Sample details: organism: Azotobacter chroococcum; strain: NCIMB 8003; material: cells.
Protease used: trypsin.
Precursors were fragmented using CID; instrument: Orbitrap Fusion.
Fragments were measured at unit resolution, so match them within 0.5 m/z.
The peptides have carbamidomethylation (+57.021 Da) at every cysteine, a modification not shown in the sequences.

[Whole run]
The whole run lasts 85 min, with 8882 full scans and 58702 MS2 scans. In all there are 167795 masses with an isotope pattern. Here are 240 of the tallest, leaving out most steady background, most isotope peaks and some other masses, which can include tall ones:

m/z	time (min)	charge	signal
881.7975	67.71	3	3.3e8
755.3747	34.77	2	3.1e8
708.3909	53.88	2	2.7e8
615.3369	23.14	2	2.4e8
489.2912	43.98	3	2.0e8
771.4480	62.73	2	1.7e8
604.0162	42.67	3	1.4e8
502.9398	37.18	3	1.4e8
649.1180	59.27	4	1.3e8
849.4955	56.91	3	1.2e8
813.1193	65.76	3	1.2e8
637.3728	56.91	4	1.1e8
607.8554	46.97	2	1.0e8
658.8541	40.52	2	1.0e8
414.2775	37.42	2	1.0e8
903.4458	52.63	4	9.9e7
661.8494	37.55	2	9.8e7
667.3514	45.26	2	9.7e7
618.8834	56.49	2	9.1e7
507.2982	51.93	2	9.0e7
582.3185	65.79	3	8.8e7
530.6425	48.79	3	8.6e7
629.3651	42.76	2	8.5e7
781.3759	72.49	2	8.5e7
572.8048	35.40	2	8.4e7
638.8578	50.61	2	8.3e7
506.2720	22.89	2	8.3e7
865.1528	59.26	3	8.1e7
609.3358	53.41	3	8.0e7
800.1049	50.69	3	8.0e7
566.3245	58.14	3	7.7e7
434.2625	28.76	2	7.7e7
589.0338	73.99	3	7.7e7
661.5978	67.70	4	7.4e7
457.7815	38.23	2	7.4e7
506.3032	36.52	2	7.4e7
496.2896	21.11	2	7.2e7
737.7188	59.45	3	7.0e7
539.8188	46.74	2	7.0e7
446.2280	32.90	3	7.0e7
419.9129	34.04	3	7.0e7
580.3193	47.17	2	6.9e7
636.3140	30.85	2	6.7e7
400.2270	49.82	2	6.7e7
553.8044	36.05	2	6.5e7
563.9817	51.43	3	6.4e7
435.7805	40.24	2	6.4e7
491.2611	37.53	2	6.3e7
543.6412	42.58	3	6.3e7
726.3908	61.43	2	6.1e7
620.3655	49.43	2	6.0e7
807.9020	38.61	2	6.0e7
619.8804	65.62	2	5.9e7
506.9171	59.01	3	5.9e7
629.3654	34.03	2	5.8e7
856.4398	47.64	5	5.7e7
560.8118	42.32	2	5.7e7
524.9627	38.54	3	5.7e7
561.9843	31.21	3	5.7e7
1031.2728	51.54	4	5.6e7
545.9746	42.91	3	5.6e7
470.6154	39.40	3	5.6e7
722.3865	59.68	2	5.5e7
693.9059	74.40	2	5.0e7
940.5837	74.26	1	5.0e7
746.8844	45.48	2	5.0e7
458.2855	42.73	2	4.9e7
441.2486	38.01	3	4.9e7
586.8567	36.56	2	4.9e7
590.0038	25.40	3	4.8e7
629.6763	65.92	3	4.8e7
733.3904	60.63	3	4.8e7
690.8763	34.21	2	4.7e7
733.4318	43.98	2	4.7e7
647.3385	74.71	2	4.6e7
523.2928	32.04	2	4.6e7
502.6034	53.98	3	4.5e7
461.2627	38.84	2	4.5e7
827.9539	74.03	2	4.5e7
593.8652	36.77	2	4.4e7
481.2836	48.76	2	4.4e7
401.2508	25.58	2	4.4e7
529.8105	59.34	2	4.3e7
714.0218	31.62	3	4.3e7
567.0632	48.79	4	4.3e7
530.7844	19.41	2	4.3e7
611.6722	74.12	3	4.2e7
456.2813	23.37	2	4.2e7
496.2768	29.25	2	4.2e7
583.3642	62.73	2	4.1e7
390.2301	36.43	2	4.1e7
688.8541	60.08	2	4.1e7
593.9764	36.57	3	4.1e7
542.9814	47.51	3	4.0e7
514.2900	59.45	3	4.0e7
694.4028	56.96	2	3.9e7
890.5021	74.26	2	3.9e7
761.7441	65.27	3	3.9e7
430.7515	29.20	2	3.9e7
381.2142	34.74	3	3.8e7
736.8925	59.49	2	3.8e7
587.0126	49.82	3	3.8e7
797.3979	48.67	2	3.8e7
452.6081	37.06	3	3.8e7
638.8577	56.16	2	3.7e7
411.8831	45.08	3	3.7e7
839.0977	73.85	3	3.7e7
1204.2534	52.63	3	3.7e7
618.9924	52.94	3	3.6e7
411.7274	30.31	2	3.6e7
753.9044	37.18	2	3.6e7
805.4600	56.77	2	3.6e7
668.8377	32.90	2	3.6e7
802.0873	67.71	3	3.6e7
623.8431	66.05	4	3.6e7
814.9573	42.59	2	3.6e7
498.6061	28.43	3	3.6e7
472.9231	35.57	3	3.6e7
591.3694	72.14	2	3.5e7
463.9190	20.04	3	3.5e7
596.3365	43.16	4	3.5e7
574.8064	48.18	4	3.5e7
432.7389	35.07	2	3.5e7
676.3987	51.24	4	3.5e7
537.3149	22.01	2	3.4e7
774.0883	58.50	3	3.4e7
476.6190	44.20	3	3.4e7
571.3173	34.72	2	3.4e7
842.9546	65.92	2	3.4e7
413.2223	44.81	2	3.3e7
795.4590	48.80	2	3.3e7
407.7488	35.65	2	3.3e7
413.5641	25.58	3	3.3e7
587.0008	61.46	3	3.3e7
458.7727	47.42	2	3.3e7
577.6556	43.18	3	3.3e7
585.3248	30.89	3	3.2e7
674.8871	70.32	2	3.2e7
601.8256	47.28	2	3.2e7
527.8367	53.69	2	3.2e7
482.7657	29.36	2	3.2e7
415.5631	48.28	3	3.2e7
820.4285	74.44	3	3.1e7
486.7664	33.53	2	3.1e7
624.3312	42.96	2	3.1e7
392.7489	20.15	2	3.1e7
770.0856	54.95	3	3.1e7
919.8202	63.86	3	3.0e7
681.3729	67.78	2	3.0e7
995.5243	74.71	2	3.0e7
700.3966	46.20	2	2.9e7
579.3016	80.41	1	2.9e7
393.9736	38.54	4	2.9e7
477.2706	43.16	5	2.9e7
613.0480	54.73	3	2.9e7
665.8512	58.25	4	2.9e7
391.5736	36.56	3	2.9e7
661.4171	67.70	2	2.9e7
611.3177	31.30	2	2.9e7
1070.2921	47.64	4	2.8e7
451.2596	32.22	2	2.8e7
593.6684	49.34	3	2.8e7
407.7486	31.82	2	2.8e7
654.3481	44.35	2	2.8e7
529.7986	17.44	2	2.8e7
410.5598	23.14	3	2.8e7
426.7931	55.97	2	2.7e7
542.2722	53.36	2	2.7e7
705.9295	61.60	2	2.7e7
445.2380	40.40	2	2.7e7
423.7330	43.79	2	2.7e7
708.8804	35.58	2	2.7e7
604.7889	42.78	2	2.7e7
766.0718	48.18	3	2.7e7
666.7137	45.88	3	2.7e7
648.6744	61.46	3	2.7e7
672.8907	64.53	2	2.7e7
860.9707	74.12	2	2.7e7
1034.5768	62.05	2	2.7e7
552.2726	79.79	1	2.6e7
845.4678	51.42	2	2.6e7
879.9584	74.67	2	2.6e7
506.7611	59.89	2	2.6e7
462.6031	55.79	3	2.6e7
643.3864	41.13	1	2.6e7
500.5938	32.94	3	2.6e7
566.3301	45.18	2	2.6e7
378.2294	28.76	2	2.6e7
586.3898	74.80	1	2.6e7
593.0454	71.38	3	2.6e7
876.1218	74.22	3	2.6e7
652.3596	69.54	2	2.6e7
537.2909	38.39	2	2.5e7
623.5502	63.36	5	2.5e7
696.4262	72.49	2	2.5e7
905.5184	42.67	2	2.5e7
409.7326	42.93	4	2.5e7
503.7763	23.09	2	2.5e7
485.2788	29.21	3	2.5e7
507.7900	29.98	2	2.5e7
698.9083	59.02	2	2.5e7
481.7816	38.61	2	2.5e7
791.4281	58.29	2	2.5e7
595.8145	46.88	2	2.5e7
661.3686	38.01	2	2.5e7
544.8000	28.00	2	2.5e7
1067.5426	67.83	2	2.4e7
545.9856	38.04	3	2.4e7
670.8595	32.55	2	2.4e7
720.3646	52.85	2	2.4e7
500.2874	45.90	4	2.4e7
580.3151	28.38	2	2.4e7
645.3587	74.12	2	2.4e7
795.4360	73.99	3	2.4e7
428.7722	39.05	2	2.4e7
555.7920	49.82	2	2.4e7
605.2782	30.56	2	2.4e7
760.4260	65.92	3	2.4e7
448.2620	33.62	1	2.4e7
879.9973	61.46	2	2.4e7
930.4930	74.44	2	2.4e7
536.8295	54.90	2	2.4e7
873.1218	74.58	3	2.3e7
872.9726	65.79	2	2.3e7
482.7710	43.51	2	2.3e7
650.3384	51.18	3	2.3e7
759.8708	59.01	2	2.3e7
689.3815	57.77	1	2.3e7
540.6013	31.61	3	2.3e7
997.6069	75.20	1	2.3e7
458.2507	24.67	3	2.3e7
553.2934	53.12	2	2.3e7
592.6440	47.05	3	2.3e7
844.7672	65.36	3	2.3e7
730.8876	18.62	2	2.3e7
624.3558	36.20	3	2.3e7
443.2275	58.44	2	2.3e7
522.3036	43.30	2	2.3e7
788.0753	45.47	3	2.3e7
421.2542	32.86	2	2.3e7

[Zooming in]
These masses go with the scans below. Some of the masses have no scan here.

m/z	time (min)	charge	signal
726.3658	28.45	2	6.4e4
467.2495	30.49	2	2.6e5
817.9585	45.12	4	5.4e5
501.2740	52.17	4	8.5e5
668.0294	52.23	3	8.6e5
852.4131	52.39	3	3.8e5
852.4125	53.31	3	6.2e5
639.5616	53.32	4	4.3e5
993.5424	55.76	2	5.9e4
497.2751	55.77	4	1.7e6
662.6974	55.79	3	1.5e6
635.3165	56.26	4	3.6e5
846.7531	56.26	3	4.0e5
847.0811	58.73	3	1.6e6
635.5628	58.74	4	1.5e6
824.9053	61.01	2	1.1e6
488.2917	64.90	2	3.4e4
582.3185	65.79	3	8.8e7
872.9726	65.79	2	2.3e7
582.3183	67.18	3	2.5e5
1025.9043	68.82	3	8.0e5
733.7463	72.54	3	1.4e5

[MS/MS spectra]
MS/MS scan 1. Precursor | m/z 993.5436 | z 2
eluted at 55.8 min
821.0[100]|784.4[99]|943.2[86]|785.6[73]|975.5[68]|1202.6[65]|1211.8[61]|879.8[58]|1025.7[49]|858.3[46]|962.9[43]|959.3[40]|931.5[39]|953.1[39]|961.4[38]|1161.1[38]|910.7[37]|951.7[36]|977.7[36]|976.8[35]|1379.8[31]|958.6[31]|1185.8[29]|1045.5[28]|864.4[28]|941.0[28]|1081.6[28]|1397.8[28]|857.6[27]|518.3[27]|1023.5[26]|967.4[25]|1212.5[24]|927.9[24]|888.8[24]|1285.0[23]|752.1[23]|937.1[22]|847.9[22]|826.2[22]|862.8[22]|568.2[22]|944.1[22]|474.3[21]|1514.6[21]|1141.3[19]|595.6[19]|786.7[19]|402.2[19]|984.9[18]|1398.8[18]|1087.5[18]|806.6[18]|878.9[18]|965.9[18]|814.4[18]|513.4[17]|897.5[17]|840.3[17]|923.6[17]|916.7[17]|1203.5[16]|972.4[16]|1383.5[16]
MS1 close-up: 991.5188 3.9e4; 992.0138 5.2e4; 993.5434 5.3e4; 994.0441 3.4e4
Candidates:
  MVDMLNAGEKLPVDLKGR | 0.99
Identified fragments:
513.4 → y(9)^2
784.4 → y(7)
814.4 → b(8)-H2O
821.0 → y(15)^2
897.5 → y(8)
927.9 → y(17)^2
961.4 → b(9)
1025.7 → y(9)
1202.6 → b(11)
1203.5 → b(11) 13C
1211.8 → y(11)

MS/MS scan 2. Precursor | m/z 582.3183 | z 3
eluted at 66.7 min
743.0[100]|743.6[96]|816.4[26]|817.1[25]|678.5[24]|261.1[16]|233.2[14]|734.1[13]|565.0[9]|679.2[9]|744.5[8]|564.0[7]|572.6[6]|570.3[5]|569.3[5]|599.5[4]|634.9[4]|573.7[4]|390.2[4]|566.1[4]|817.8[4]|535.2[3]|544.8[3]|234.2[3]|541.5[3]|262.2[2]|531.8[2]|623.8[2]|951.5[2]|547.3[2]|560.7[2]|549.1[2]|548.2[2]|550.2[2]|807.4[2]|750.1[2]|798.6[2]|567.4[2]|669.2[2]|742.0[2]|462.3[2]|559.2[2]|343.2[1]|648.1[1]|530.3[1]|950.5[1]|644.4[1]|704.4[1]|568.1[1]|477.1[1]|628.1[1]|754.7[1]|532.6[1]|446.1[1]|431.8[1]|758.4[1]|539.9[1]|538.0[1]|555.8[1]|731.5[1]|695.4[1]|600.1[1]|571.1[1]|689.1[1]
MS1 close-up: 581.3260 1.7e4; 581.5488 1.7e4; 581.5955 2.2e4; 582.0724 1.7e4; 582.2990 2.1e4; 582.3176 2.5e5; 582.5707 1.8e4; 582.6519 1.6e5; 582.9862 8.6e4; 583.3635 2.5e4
Candidates:
  IFESAEELYKLQFK | 0.90
Identified fragments:
233.2 → a(2)
261.1 → b(2)
390.2 → b(3)
535.2 → y(4)
544.8 → y(13)^3
599.5 → y(9)^2
634.9 → y(10)^2
678.5 → y(11)^2
734.1 → y(12)-H2O^2
743.0 → y(12)^2
816.4 → y(13)^2

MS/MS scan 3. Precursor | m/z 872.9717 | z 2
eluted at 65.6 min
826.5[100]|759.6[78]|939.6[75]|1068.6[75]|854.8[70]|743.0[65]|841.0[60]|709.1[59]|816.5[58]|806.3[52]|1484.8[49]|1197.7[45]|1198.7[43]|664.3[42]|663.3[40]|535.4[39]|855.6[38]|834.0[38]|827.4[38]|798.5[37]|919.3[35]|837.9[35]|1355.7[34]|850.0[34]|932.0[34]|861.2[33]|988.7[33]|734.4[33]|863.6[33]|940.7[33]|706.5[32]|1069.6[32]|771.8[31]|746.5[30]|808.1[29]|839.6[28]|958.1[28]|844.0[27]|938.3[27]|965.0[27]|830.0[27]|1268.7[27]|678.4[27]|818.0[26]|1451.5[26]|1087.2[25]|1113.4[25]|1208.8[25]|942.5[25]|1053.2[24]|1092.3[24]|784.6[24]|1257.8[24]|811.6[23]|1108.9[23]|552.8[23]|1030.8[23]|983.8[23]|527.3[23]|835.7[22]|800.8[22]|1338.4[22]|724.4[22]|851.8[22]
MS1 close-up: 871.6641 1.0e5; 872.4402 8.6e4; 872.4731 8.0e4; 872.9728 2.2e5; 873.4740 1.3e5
The same neutral mass as scan 2, at another charge. Shared peaks include scan 2's y(4), y(11)^2, y(12)^2 and y(13)^2.
Candidates:
  IFESAEELYKLQFK | 0.99
Identified fragments:
535.4 → y(4)
663.3 → y(5)
678.4 → y(11)^2
743.0 → y(12)^2
806.3 → b(7)
816.5 → y(13)^2
826.5 → y(6)
827.4 → y(6) 13C
939.6 → y(7)
940.7 → y(7) 13C
1068.6 → y(8)
1069.6 → y(8) 13C
1197.7 → y(9)
1268.7 → y(10)
1355.7 → y(11)
1484.8 → y(12)

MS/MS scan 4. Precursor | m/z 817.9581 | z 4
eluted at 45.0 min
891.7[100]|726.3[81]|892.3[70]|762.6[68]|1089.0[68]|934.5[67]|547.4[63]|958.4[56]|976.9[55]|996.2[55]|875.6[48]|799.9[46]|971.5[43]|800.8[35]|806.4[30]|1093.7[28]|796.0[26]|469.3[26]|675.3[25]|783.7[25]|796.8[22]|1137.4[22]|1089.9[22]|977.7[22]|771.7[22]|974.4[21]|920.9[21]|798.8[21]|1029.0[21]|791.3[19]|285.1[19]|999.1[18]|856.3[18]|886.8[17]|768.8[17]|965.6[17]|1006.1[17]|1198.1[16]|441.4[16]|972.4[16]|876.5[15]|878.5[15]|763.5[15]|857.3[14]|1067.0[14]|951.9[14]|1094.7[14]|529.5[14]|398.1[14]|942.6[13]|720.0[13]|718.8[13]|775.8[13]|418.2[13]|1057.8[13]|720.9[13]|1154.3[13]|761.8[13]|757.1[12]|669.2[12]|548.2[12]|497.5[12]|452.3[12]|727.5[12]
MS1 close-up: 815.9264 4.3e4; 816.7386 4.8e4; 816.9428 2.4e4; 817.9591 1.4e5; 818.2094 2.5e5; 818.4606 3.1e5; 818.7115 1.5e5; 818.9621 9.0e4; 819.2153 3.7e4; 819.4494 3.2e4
Candidates:
  GQVLAKPGTIKPHTKFEAEVYVLSKEEGGR | 0.65
  GQVLVKPGSVKPHTKFEAEVYVLSKEEGGR | 0.35
Identified fragments, taking the likeliest candidate:
285.1 → b(3)
418.2 → y(4)
452.3 → b(5)-NH3
469.3 → b(5)
547.4 → y(5)
548.2 → y(5) 13C
675.3 → y(6)
726.3 → y(19)^3
762.6 → y(7)
763.5 → y(7) 13C
783.7 → y(14)^2
875.6 → y(8)
876.5 → y(8) 13C
891.7 → y(24)^3
920.9 → y(16)^2
934.5 → y(25)^3
965.6 → b(10)
971.5 → y(17)^2
974.4 → y(9)
1057.8 → b(20)-H2O^2
1067.0 → b(20)^2
1089.0 → y(19)^2
1093.7 → b(11)
1094.7 → b(11) 13C
1137.4 → y(10)
1198.1 → b(22)^2

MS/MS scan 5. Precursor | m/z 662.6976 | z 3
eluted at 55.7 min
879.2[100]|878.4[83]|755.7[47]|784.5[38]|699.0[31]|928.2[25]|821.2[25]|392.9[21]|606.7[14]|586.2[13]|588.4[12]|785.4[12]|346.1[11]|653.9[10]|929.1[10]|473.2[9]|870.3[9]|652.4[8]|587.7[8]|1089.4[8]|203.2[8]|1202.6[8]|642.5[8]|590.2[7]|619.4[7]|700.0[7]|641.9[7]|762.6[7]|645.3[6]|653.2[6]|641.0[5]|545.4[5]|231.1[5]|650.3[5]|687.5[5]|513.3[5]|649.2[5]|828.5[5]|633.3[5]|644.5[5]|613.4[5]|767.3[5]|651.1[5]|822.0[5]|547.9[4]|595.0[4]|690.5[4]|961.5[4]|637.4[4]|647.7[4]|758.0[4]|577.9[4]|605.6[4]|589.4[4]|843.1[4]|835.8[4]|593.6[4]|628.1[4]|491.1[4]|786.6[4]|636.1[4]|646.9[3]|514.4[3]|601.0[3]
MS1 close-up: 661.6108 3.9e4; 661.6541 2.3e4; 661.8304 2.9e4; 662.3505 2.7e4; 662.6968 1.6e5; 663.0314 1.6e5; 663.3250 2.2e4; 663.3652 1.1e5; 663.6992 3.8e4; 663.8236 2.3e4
Same neutral mass as scan 1, in a different charge state and at about the same time. The peaks in common include that scan's b(9), b(11), y(7), y(9)^2, y(15)^2 and y(17)^2.
Candidates:
  MVDMLNAGEKLPVDLKGR | 0.99
Identified fragments:
203.2 → a(2)
231.1 → b(2)
346.1 → b(3)
392.9 → y(7)^2
473.2 → y(4)
513.3 → y(9)^2
545.4 → b(10)^2
577.9 → y(10)^2
586.2 → y(16)^3
588.4 → y(5)
589.4 → y(5) 13C
590.2 → b(5)
606.7 → y(11)^2
650.3 → b(12)^2
687.5 → y(6)
699.0 → y(13)^2
755.7 → y(14)^2
784.5 → y(7)
785.4 → y(7) 13C
821.2 → y(15)^2
878.4 → y(16)^2 or b(16)^2
928.2 → y(17)^2
961.5 → b(9)
1202.6 → b(11)

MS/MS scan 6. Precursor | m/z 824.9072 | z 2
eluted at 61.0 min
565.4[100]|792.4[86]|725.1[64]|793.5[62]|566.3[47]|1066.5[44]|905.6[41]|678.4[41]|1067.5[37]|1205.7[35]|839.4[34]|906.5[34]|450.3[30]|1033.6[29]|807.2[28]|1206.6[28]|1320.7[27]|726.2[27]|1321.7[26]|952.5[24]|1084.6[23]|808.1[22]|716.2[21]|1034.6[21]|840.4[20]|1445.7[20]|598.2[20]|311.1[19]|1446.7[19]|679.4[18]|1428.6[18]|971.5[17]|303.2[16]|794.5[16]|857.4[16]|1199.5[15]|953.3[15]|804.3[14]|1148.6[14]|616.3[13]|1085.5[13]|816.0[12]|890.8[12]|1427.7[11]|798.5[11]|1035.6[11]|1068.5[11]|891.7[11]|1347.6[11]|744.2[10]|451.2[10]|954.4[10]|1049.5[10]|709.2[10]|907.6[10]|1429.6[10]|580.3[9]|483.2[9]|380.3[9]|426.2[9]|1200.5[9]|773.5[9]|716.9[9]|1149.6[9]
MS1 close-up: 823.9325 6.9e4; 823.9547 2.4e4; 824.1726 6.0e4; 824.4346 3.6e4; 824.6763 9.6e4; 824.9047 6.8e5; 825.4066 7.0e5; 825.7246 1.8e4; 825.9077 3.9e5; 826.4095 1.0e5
Candidates:
  EAQN[Deamidated]GDQLNIDFVGK | 0.95
Identified fragments:
303.2 → y(3)
311.1 → b(3)-H2O
426.2 → b(4)-H2O
450.3 → y(4)
451.2 → y(4) 13C
483.2 → b(5)-H2O
565.4 → y(5)
566.3 → y(5) 13C
598.2 → b(6)-H2O
616.3 → b(6)
678.4 → y(6)
679.4 → y(6) 13C
725.1 → y(13)^2
744.2 → b(7)
792.4 → y(7)
816.0 → p-H2O^2
839.4 → b(8)-H2O
857.4 → b(8)
905.6 → y(8)
971.5 → b(9)
1033.6 → y(9)
1034.6 → y(9) 13C
1066.5 → b(10)-H2O
1067.5 → b(10)-H2O 13C
1084.6 → b(10)
1085.5 → b(10) 13C
1148.6 → y(10)
1149.6 → y(10) 13C
1199.5 → b(11)
1200.5 → b(11) 13C
1205.7 → y(11)
1206.6 → y(11) 13C
1320.7 → y(12)
1321.7 → y(12) 13C
1427.7 → b(13)-H2O
1428.6 → b(13)-NH3
1429.6 → b(13)-NH3 13C
1445.7 → b(13)
1446.7 → b(13) 13C

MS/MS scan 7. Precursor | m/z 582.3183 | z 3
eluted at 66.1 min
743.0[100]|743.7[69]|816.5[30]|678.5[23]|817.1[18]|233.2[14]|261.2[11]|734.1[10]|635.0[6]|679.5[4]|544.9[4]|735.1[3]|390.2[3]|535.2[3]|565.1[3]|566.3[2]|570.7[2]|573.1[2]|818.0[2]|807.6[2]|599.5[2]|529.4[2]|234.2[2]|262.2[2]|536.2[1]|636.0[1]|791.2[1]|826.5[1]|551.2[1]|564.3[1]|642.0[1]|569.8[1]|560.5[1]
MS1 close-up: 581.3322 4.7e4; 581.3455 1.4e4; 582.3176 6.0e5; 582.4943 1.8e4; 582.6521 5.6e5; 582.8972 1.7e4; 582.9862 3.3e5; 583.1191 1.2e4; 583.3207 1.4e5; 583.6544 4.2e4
The same precursor as scan 2. Shared peaks include scan 2's b(2), b(3), y(9)^2, y(10)^2, y(11)^2, y(12)^2, y(13)^2 and y(13)^3.
Candidates:
  IFESAEELYKLQFK | 0.99
Identified fragments:
233.2 → a(2)
261.2 → b(2)
390.2 → b(3)
544.9 → y(13)^3
599.5 → y(9)^2
635.0 → y(10)^2
678.5 → y(11)^2
734.1 → y(12)-H2O^2
743.0 → y(12)^2
807.6 → y(13)-H2O^2
816.5 → y(13)^2

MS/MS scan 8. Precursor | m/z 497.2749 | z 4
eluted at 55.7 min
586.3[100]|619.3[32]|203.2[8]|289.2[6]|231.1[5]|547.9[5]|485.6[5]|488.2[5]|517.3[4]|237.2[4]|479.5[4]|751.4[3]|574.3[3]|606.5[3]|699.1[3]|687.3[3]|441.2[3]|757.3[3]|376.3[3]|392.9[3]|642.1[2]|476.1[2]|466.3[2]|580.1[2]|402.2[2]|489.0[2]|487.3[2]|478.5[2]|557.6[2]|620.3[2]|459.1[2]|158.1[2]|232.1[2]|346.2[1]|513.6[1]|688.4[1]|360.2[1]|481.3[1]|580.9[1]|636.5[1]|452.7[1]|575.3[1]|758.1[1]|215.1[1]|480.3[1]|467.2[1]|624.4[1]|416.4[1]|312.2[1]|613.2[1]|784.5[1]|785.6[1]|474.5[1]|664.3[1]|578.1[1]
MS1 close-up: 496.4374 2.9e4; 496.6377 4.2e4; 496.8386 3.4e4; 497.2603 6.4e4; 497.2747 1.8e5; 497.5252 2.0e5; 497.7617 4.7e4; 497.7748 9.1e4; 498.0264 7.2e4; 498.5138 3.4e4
Same neutral mass as scan 5, at another charge and at about the same time. Shared peaks include that scan's b(2), y(7)^2, y(11)^2, y(13)^2 and y(16)^3.
Candidates:
  MVDMLNAGEKLPVDLKGR | 0.99
Identified fragments:
203.2 → a(2)
231.1 → b(2)
237.2 → y(4)^2
392.9 → y(7)^2
586.3 → y(16)^3
606.5 → y(11)^2
619.3 → y(17)^3
699.1 → y(13)^2

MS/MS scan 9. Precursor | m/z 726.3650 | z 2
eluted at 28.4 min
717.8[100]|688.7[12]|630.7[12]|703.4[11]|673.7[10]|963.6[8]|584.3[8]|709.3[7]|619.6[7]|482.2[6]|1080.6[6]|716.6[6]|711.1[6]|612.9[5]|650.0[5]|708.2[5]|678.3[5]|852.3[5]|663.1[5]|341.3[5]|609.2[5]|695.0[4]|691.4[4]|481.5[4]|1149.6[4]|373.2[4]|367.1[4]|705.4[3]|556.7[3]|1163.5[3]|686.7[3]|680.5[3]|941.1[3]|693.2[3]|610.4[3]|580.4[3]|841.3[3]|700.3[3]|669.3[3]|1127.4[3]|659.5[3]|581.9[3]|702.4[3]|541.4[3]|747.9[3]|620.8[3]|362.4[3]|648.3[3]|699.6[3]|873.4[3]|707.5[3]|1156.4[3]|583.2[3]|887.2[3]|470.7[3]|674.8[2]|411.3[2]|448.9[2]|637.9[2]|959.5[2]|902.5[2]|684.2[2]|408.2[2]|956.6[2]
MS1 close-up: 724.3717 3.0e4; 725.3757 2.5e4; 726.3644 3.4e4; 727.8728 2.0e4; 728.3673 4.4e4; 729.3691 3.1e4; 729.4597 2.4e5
Candidates: unknown

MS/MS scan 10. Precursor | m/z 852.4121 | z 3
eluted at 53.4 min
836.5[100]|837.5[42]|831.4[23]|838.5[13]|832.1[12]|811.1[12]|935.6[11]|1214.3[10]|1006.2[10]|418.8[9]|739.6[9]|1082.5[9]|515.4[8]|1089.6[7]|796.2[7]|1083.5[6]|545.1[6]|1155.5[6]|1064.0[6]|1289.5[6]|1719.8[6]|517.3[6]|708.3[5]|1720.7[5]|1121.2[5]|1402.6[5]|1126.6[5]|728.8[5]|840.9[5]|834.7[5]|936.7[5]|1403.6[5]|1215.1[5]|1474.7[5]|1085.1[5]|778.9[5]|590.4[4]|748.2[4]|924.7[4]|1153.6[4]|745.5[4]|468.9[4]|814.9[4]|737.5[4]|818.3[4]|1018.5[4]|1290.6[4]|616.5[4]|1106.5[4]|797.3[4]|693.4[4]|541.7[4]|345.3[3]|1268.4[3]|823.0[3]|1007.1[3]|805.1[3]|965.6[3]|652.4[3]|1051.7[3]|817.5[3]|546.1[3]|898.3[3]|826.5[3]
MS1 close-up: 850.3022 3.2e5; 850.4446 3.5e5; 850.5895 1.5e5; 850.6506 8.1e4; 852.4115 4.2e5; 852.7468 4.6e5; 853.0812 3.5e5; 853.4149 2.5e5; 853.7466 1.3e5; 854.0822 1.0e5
Candidates:
  KSVDDYQ[Deamidated]ECYLAM[Oxidation]VPSHAVVAR | 0.90
Identified fragments:
345.3 → y(3)
418.8 → y(8)^2
515.4 → y(5)
545.1 → b(5)
652.4 → y(6)
708.3 → b(6)
737.5 → b(12)^2
739.6 → y(7)
811.1 → b(13)^2
836.5 → y(8)
837.5 → y(8) 13C
924.7 → y(16)^2
935.6 → y(9)
936.7 → y(9) 13C
1006.2 → y(17)^2
1082.5 → y(10)
1083.5 → y(10) 13C
1121.2 → y(19)^2
1126.6 → b(9)
1153.6 → y(11)
1155.5 → b(20)^2
1214.3 → y(21)^2
1289.5 → b(10)
1290.6 → b(10) 13C
1402.6 → b(11)
1403.6 → b(11) 13C
1719.8 → b(14)
1720.7 → b(14) 13C

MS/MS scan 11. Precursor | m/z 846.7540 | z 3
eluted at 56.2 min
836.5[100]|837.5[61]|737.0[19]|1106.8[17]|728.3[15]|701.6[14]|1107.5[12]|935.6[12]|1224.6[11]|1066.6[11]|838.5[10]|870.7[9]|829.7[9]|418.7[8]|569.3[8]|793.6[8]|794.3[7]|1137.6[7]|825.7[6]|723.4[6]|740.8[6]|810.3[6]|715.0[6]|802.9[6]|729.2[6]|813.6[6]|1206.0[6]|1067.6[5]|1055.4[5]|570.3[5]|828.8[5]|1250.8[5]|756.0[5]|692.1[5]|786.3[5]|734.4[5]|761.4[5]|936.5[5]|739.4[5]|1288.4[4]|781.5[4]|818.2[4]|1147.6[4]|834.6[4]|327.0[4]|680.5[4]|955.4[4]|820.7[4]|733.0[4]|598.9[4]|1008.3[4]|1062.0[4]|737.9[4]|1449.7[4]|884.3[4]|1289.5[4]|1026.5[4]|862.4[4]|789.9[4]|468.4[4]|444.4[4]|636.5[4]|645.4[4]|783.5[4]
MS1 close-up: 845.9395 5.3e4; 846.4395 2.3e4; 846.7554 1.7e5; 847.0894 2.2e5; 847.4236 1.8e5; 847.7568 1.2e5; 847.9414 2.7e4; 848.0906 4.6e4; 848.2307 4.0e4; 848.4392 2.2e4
Compared with scan 10, this peptide measures about 16.97 Da lighter. The peaks in common include scan 10's b(12)^2, y(8) and y(9).
Candidates:
  KSVDDYQECYLAMVPSHAVVAR | 0.90
Identified fragments:
418.7 → b(7)^2 or y(8)^2
444.4 → y(4)
468.4 → y(9)^2
569.3 → y(11)^2
701.6 → b(11)^2
728.3 → b(12)-NH3^2 or b(12)-H2O^2
737.0 → b(12)^2
836.5 → y(8)
837.5 → y(8) 13C
935.6 → y(9)
936.5 → y(9) 13C
1066.6 → y(10)
1067.6 → y(10) 13C
1107.5 → b(9)-H2O
1137.6 → y(11)
1250.8 → y(12)

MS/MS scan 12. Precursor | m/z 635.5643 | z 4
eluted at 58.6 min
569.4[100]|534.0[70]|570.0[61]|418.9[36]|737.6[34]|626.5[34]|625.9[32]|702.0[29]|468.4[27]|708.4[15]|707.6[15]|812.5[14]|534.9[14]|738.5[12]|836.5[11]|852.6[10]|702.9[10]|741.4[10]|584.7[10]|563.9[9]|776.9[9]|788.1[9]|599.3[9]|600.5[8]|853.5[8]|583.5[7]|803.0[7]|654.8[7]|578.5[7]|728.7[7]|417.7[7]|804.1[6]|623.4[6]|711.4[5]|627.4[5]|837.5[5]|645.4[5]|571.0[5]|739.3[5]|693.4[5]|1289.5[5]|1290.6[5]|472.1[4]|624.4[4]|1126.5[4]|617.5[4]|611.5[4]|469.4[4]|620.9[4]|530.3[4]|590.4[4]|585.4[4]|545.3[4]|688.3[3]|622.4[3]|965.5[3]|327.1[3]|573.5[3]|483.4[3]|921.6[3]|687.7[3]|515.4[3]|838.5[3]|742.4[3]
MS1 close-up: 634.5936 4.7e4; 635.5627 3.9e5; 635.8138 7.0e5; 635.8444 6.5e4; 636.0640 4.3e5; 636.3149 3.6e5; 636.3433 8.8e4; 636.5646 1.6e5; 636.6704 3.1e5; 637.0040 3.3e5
Against scan 11, the neutral mass is about 0.99 Da heavier. Recurring here: scan 11's b(11)^2, y(8), y(9)^2 and y(11)^2.
Candidates:
  KSVDDYQ[Deamidated]ECYLAMVPSHAVVAR | 0.98
Identified fragments:
418.9 → y(8)^2
468.4 → y(9)^2
515.4 → y(5)
534.0 → y(10)^2
545.3 → b(5)
563.9 → b(9)^2
569.4 → y(11)^2
625.9 → y(12)^2
645.4 → b(10)^2
702.0 → b(11)^2
707.6 → y(13)^2
708.4 → b(6)
737.6 → b(12)^2
739.3 → y(7)
803.0 → b(13)^2
836.5 → y(8)
852.6 → b(14)^2
1126.5 → b(9)
1289.5 → b(10)
1290.6 → b(10) 13C

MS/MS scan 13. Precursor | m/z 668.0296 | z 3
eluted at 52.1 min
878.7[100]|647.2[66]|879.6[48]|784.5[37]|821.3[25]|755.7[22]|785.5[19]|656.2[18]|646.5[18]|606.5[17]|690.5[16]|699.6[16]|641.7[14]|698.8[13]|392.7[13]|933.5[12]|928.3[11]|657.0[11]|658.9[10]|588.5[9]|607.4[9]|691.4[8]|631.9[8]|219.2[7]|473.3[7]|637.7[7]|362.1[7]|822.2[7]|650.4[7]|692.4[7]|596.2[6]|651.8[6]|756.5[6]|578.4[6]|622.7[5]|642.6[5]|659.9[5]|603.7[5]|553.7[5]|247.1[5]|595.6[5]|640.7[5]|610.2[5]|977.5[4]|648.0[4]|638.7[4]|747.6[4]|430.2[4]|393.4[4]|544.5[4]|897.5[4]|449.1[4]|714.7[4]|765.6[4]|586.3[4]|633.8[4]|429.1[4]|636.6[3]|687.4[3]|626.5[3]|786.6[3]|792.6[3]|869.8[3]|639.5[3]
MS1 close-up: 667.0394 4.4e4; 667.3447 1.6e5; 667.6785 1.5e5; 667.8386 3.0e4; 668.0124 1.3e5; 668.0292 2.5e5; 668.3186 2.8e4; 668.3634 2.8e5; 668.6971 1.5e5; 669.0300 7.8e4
Against scan 1, this peptide measures about 15.99 Da heavier. Shared peaks include scan 1's y(7), y(8), y(15)^2 and y(17)^2. Shifted by that mass: scan 1's b(9) to 977.5.
Candidates:
  M[Oxidation]VDMLNAGEKLPVDLKGR | 0.99
Identified fragments:
219.2 → a(2)
247.1 → b(2)
362.1 → b(3)
392.7 → y(7)^2
473.3 → y(4)
588.5 → y(5)
606.5 → y(11)^2 or b(5)
687.4 → y(6)
698.8 → y(13)^2 or b(13)-H2O^2
755.7 → y(14)^2
765.6 → b(14)^2
784.5 → y(7)
785.5 → y(7) 13C
821.3 → y(15)^2
878.7 → y(16)^2
897.5 → y(8)
928.3 → y(17)^2
977.5 → b(9)

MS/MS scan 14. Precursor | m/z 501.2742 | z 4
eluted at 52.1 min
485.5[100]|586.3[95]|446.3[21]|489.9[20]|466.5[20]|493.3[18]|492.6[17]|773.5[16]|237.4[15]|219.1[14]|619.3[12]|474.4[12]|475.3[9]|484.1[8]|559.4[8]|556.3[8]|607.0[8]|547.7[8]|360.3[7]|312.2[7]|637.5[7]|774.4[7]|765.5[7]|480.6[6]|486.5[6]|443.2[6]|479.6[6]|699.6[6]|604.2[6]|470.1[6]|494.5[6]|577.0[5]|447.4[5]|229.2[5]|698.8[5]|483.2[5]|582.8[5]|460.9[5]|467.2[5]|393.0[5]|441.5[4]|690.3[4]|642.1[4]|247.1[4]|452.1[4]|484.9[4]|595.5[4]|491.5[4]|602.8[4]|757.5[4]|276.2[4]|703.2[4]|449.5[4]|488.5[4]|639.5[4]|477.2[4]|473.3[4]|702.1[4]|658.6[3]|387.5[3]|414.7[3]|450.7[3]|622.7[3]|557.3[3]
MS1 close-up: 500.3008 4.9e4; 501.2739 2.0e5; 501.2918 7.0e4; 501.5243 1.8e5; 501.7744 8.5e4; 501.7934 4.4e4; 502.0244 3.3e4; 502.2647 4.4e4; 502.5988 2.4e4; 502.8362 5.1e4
Relative to scan 5, this peptide measures about 16.00 Da heavier. The peaks in common include scan 5's y(4) and y(16)^3. Moved by the same mass: scan 5's b(2) to 247.1.
Candidates:
  M[Oxidation]VDMLNAGEKLPVDLKGR | 0.75
  MVDM[Oxidation]LNAGEKLPVDLKGR | 0.25
Identified fragments, taking the likeliest candidate:
219.1 → a(2)
237.4 → y(4)^2
247.1 → b(2)
360.3 → y(3)
466.5 → y(13)^3
473.3 → y(4)
493.3 → b(4)
494.5 → b(4) 13C
586.3 → y(16)^3
619.3 → y(17)^3

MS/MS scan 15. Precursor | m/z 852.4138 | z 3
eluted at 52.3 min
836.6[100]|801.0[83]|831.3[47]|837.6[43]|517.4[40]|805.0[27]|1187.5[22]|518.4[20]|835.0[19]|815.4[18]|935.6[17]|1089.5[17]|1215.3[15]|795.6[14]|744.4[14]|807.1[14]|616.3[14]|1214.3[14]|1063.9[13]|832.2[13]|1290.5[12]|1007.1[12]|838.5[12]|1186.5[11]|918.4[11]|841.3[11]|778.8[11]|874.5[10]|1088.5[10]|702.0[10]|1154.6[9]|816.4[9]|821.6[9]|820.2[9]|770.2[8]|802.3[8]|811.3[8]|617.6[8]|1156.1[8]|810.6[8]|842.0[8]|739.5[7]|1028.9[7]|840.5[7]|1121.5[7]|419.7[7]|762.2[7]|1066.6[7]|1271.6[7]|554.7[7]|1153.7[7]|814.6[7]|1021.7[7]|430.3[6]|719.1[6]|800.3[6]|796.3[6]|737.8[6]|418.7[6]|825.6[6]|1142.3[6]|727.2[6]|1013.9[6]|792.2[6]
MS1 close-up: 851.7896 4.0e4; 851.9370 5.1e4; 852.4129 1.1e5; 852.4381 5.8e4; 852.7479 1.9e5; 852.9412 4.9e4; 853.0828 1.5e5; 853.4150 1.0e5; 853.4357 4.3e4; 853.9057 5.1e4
Same precursor as scan 10. Shared peaks include that scan's y(7), y(8), y(9), y(11) and y(21)^2.
Candidates:
  KSVDDYQ[Deamidated]ECYLAM[Oxidation]VPSHAVVAR | 0.75
Identified fragments:
430.3 → b(4)
517.4 → a(5)
702.0 → b(11)^2
739.5 → y(7)
795.6 → y(14)^2
836.6 → y(8)
837.6 → y(8) 13C
935.6 → y(9)
1063.9 → y(18)^2
1153.7 → y(11)
1214.3 → y(21)^2
1271.6 → b(10)-H2O

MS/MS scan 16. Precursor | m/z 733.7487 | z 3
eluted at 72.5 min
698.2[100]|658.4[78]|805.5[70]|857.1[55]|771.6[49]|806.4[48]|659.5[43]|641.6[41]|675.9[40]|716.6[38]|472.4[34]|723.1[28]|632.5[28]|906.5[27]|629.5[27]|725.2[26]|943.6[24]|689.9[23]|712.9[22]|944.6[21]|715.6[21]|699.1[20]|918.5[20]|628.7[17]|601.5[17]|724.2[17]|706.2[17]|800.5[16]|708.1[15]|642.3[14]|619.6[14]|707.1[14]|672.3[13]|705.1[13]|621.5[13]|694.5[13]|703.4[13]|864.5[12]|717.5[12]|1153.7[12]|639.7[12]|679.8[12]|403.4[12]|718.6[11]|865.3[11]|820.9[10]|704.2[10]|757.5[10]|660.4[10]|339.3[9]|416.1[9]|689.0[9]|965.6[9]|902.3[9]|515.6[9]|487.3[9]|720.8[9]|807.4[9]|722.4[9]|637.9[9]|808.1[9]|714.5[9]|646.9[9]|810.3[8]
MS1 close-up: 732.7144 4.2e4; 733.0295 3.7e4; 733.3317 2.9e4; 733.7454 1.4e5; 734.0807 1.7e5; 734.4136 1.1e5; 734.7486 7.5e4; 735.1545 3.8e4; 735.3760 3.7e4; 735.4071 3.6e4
Candidates:
  TLVRDLNMPIQIFGEPTVR | 0.99
Identified fragments:
403.4 → y(7)^2
472.4 → y(4)
601.5 → y(5)
632.5 → b(11)-H2O^2
641.6 → b(11)^2
658.4 → y(6)
659.5 → y(6) 13C
694.5 → y(12)^2
698.2 → b(12)^2
771.6 → b(13)^2
805.5 → y(7)
808.1 → y(14)^2
864.5 → b(15)^2
918.5 → y(8)
943.6 → b(8) or y(16)^2
1153.7 → b(10)

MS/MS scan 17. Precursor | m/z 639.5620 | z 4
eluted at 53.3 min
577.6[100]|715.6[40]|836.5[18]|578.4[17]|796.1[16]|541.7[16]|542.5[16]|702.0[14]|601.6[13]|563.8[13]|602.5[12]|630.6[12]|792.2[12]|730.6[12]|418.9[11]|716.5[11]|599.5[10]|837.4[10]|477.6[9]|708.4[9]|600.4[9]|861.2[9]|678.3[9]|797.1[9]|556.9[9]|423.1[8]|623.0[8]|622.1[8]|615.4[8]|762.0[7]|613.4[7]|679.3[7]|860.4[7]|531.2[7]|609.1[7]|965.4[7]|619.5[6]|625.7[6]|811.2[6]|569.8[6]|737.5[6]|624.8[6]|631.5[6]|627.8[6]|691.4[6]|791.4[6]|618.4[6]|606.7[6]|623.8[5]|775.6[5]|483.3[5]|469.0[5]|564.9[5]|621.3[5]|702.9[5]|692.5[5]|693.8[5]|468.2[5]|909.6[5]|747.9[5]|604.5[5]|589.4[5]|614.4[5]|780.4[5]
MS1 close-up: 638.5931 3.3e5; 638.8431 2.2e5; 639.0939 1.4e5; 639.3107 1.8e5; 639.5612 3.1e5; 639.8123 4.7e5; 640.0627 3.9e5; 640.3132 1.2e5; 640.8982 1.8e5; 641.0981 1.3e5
Compared with scan 12, this peptide measures about 15.99 Da heavier. Shared peaks include that scan's b(6), b(9)^2, b(11)^2 and y(8). Shifted by that mass, divided by the ion's charge: that scan's y(11)^2 to 577.6, y(13)^2 to 715.6.
Candidates:
  KSVDDYQ[Deamidated]ECYLAM[Oxidation]VPSHAVVAR | 0.65
Identified fragments:
423.1 → y(12)^3
477.6 → y(13)^3
563.8 → b(9)^2
577.6 → y(11)^2
702.0 → b(11)^2
708.4 → b(6)
715.6 → y(13)^2
836.5 → y(8)

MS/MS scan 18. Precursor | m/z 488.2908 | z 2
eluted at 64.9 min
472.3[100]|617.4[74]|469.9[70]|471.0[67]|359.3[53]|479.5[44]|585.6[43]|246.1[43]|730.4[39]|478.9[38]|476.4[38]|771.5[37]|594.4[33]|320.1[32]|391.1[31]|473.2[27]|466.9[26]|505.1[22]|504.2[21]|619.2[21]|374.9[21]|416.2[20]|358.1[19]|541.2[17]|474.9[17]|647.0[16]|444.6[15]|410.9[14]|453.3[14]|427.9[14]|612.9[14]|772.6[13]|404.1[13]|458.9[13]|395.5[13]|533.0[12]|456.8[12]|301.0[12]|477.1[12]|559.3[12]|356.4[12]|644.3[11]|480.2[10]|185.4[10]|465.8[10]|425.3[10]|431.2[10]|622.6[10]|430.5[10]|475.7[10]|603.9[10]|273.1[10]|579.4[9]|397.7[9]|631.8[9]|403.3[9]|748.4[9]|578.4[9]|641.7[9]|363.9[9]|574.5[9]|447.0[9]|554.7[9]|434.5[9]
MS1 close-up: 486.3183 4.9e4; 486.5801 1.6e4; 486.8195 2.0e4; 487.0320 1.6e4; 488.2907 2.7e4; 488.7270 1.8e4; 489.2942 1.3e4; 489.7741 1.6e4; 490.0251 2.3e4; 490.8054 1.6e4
Candidates:
  GFDALILAR | 0.99
Identified fragments:
246.1 → y(2)
320.1 → b(3)
359.3 → y(3)
391.1 → b(4)
472.3 → y(4)
473.2 → y(4) 13C
479.5 → p-H2O^2
504.2 → b(5)
585.6 → y(5)
617.4 → b(6)
730.4 → b(7)
771.5 → y(7)
772.6 → y(7) 13C

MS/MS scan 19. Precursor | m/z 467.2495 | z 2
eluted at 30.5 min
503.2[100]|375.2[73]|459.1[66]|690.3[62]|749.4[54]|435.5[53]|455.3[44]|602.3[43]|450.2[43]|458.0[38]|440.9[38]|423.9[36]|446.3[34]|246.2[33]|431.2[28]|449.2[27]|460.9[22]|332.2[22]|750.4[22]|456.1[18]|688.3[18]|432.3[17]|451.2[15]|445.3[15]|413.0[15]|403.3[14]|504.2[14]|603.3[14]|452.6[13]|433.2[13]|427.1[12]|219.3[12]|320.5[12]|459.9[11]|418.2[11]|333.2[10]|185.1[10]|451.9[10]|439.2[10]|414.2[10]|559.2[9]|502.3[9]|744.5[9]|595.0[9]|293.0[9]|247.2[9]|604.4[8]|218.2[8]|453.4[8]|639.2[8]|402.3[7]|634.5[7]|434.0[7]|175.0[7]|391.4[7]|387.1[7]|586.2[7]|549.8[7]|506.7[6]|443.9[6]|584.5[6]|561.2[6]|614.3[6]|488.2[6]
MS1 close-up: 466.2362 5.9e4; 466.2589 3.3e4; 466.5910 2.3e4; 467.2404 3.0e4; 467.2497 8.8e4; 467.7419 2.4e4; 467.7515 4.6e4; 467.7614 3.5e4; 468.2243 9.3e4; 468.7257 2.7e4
Candidates:
  SPFVQEAR | 0.99
Identified fragments:
175.0 → y(1)
185.1 → b(2)
246.2 → y(2)
332.2 → b(3)
375.2 → y(3)
403.3 → a(4)
423.9 → y(7)^2
431.2 → b(4)
458.0 → p-H2O^2
503.2 → y(4)
504.2 → y(4) 13C
559.2 → b(5)
584.5 → y(5)-H2O
602.3 → y(5)
603.3 → y(5) 13C
688.3 → b(6)
749.4 → y(6)
750.4 → y(6) 13C

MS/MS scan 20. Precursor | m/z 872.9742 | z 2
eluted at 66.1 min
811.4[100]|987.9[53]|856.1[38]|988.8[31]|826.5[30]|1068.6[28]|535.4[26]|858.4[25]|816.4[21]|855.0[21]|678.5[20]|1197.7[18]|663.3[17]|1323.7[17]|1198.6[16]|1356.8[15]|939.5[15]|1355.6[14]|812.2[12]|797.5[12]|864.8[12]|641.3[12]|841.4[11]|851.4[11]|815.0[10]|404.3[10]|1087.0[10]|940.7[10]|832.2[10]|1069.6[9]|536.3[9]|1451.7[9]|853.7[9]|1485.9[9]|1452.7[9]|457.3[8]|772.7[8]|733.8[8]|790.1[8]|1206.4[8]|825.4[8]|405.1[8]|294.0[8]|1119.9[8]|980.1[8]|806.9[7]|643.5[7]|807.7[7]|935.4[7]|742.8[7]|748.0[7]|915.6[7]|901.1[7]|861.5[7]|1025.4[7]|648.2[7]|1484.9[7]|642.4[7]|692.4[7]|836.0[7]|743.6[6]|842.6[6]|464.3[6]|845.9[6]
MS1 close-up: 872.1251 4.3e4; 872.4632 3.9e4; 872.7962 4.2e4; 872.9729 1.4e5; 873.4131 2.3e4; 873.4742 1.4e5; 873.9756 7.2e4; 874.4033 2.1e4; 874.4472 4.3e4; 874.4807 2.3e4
Same neutral mass as scan 2, at another charge. Recurring here: scan 2's y(4), y(11)^2, y(12)^2 and y(13)^2.
Candidates:
  IFESAEELYKLQFK | 0.99
Identified fragments:
404.3 → y(3)-H2O
535.4 → y(4)
536.3 → y(4) 13C
678.5 → y(11)^2
742.8 → y(12)^2
816.4 → y(13)^2
826.5 → y(6)
939.5 → y(7)
940.7 → y(7) 13C
1068.6 → y(8)
1069.6 → y(8) 13C
1197.7 → y(9)
1198.6 → y(9) 13C
1323.7 → b(11)
1355.6 → y(11)
1451.7 → b(12)
1452.7 → b(12) 13C
1484.9 → y(12)

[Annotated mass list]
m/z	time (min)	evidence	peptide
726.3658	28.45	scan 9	not assigned
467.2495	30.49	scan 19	SPFVQEAR
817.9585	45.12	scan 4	GQVLAKPGTIKPHTKFEAEVYVLSKEEGGR (uncertain)
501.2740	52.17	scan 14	M[Oxidation]VDMLNAGEKLPVDLKGR (site uncertain)
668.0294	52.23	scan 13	M[Oxidation]VDMLNAGEKLPVDLKGR
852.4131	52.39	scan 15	KSVDDYQ[Deamidated]ECYLAM[Oxidation]VPSHAVVAR (uncertain)
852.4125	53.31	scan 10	KSVDDYQ[Deamidated]ECYLAM[Oxidation]VPSHAVVAR
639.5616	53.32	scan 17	KSVDDYQ[Deamidated]ECYLAM[Oxidation]VPSHAVVAR (uncertain)
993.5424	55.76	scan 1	MVDMLNAGEKLPVDLKGR
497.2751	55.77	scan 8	MVDMLNAGEKLPVDLKGR
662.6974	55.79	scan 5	MVDMLNAGEKLPVDLKGR
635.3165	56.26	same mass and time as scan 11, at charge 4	KSVDDYQECYLAMVPSHAVVAR
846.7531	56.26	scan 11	KSVDDYQECYLAMVPSHAVVAR
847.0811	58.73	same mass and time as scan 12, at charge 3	KSVDDYQ[Deamidated]ECYLAMVPSHAVVAR
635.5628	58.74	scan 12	KSVDDYQ[Deamidated]ECYLAMVPSHAVVAR
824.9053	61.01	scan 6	EAQN[Deamidated]GDQLNIDFVGK
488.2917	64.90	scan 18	GFDALILAR
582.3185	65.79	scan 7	IFESAEELYKLQFK
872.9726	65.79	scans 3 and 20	IFESAEELYKLQFK
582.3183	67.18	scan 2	IFESAEELYKLQFK
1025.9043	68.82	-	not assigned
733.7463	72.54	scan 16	TLVRDLNMPIQIFGEPTVR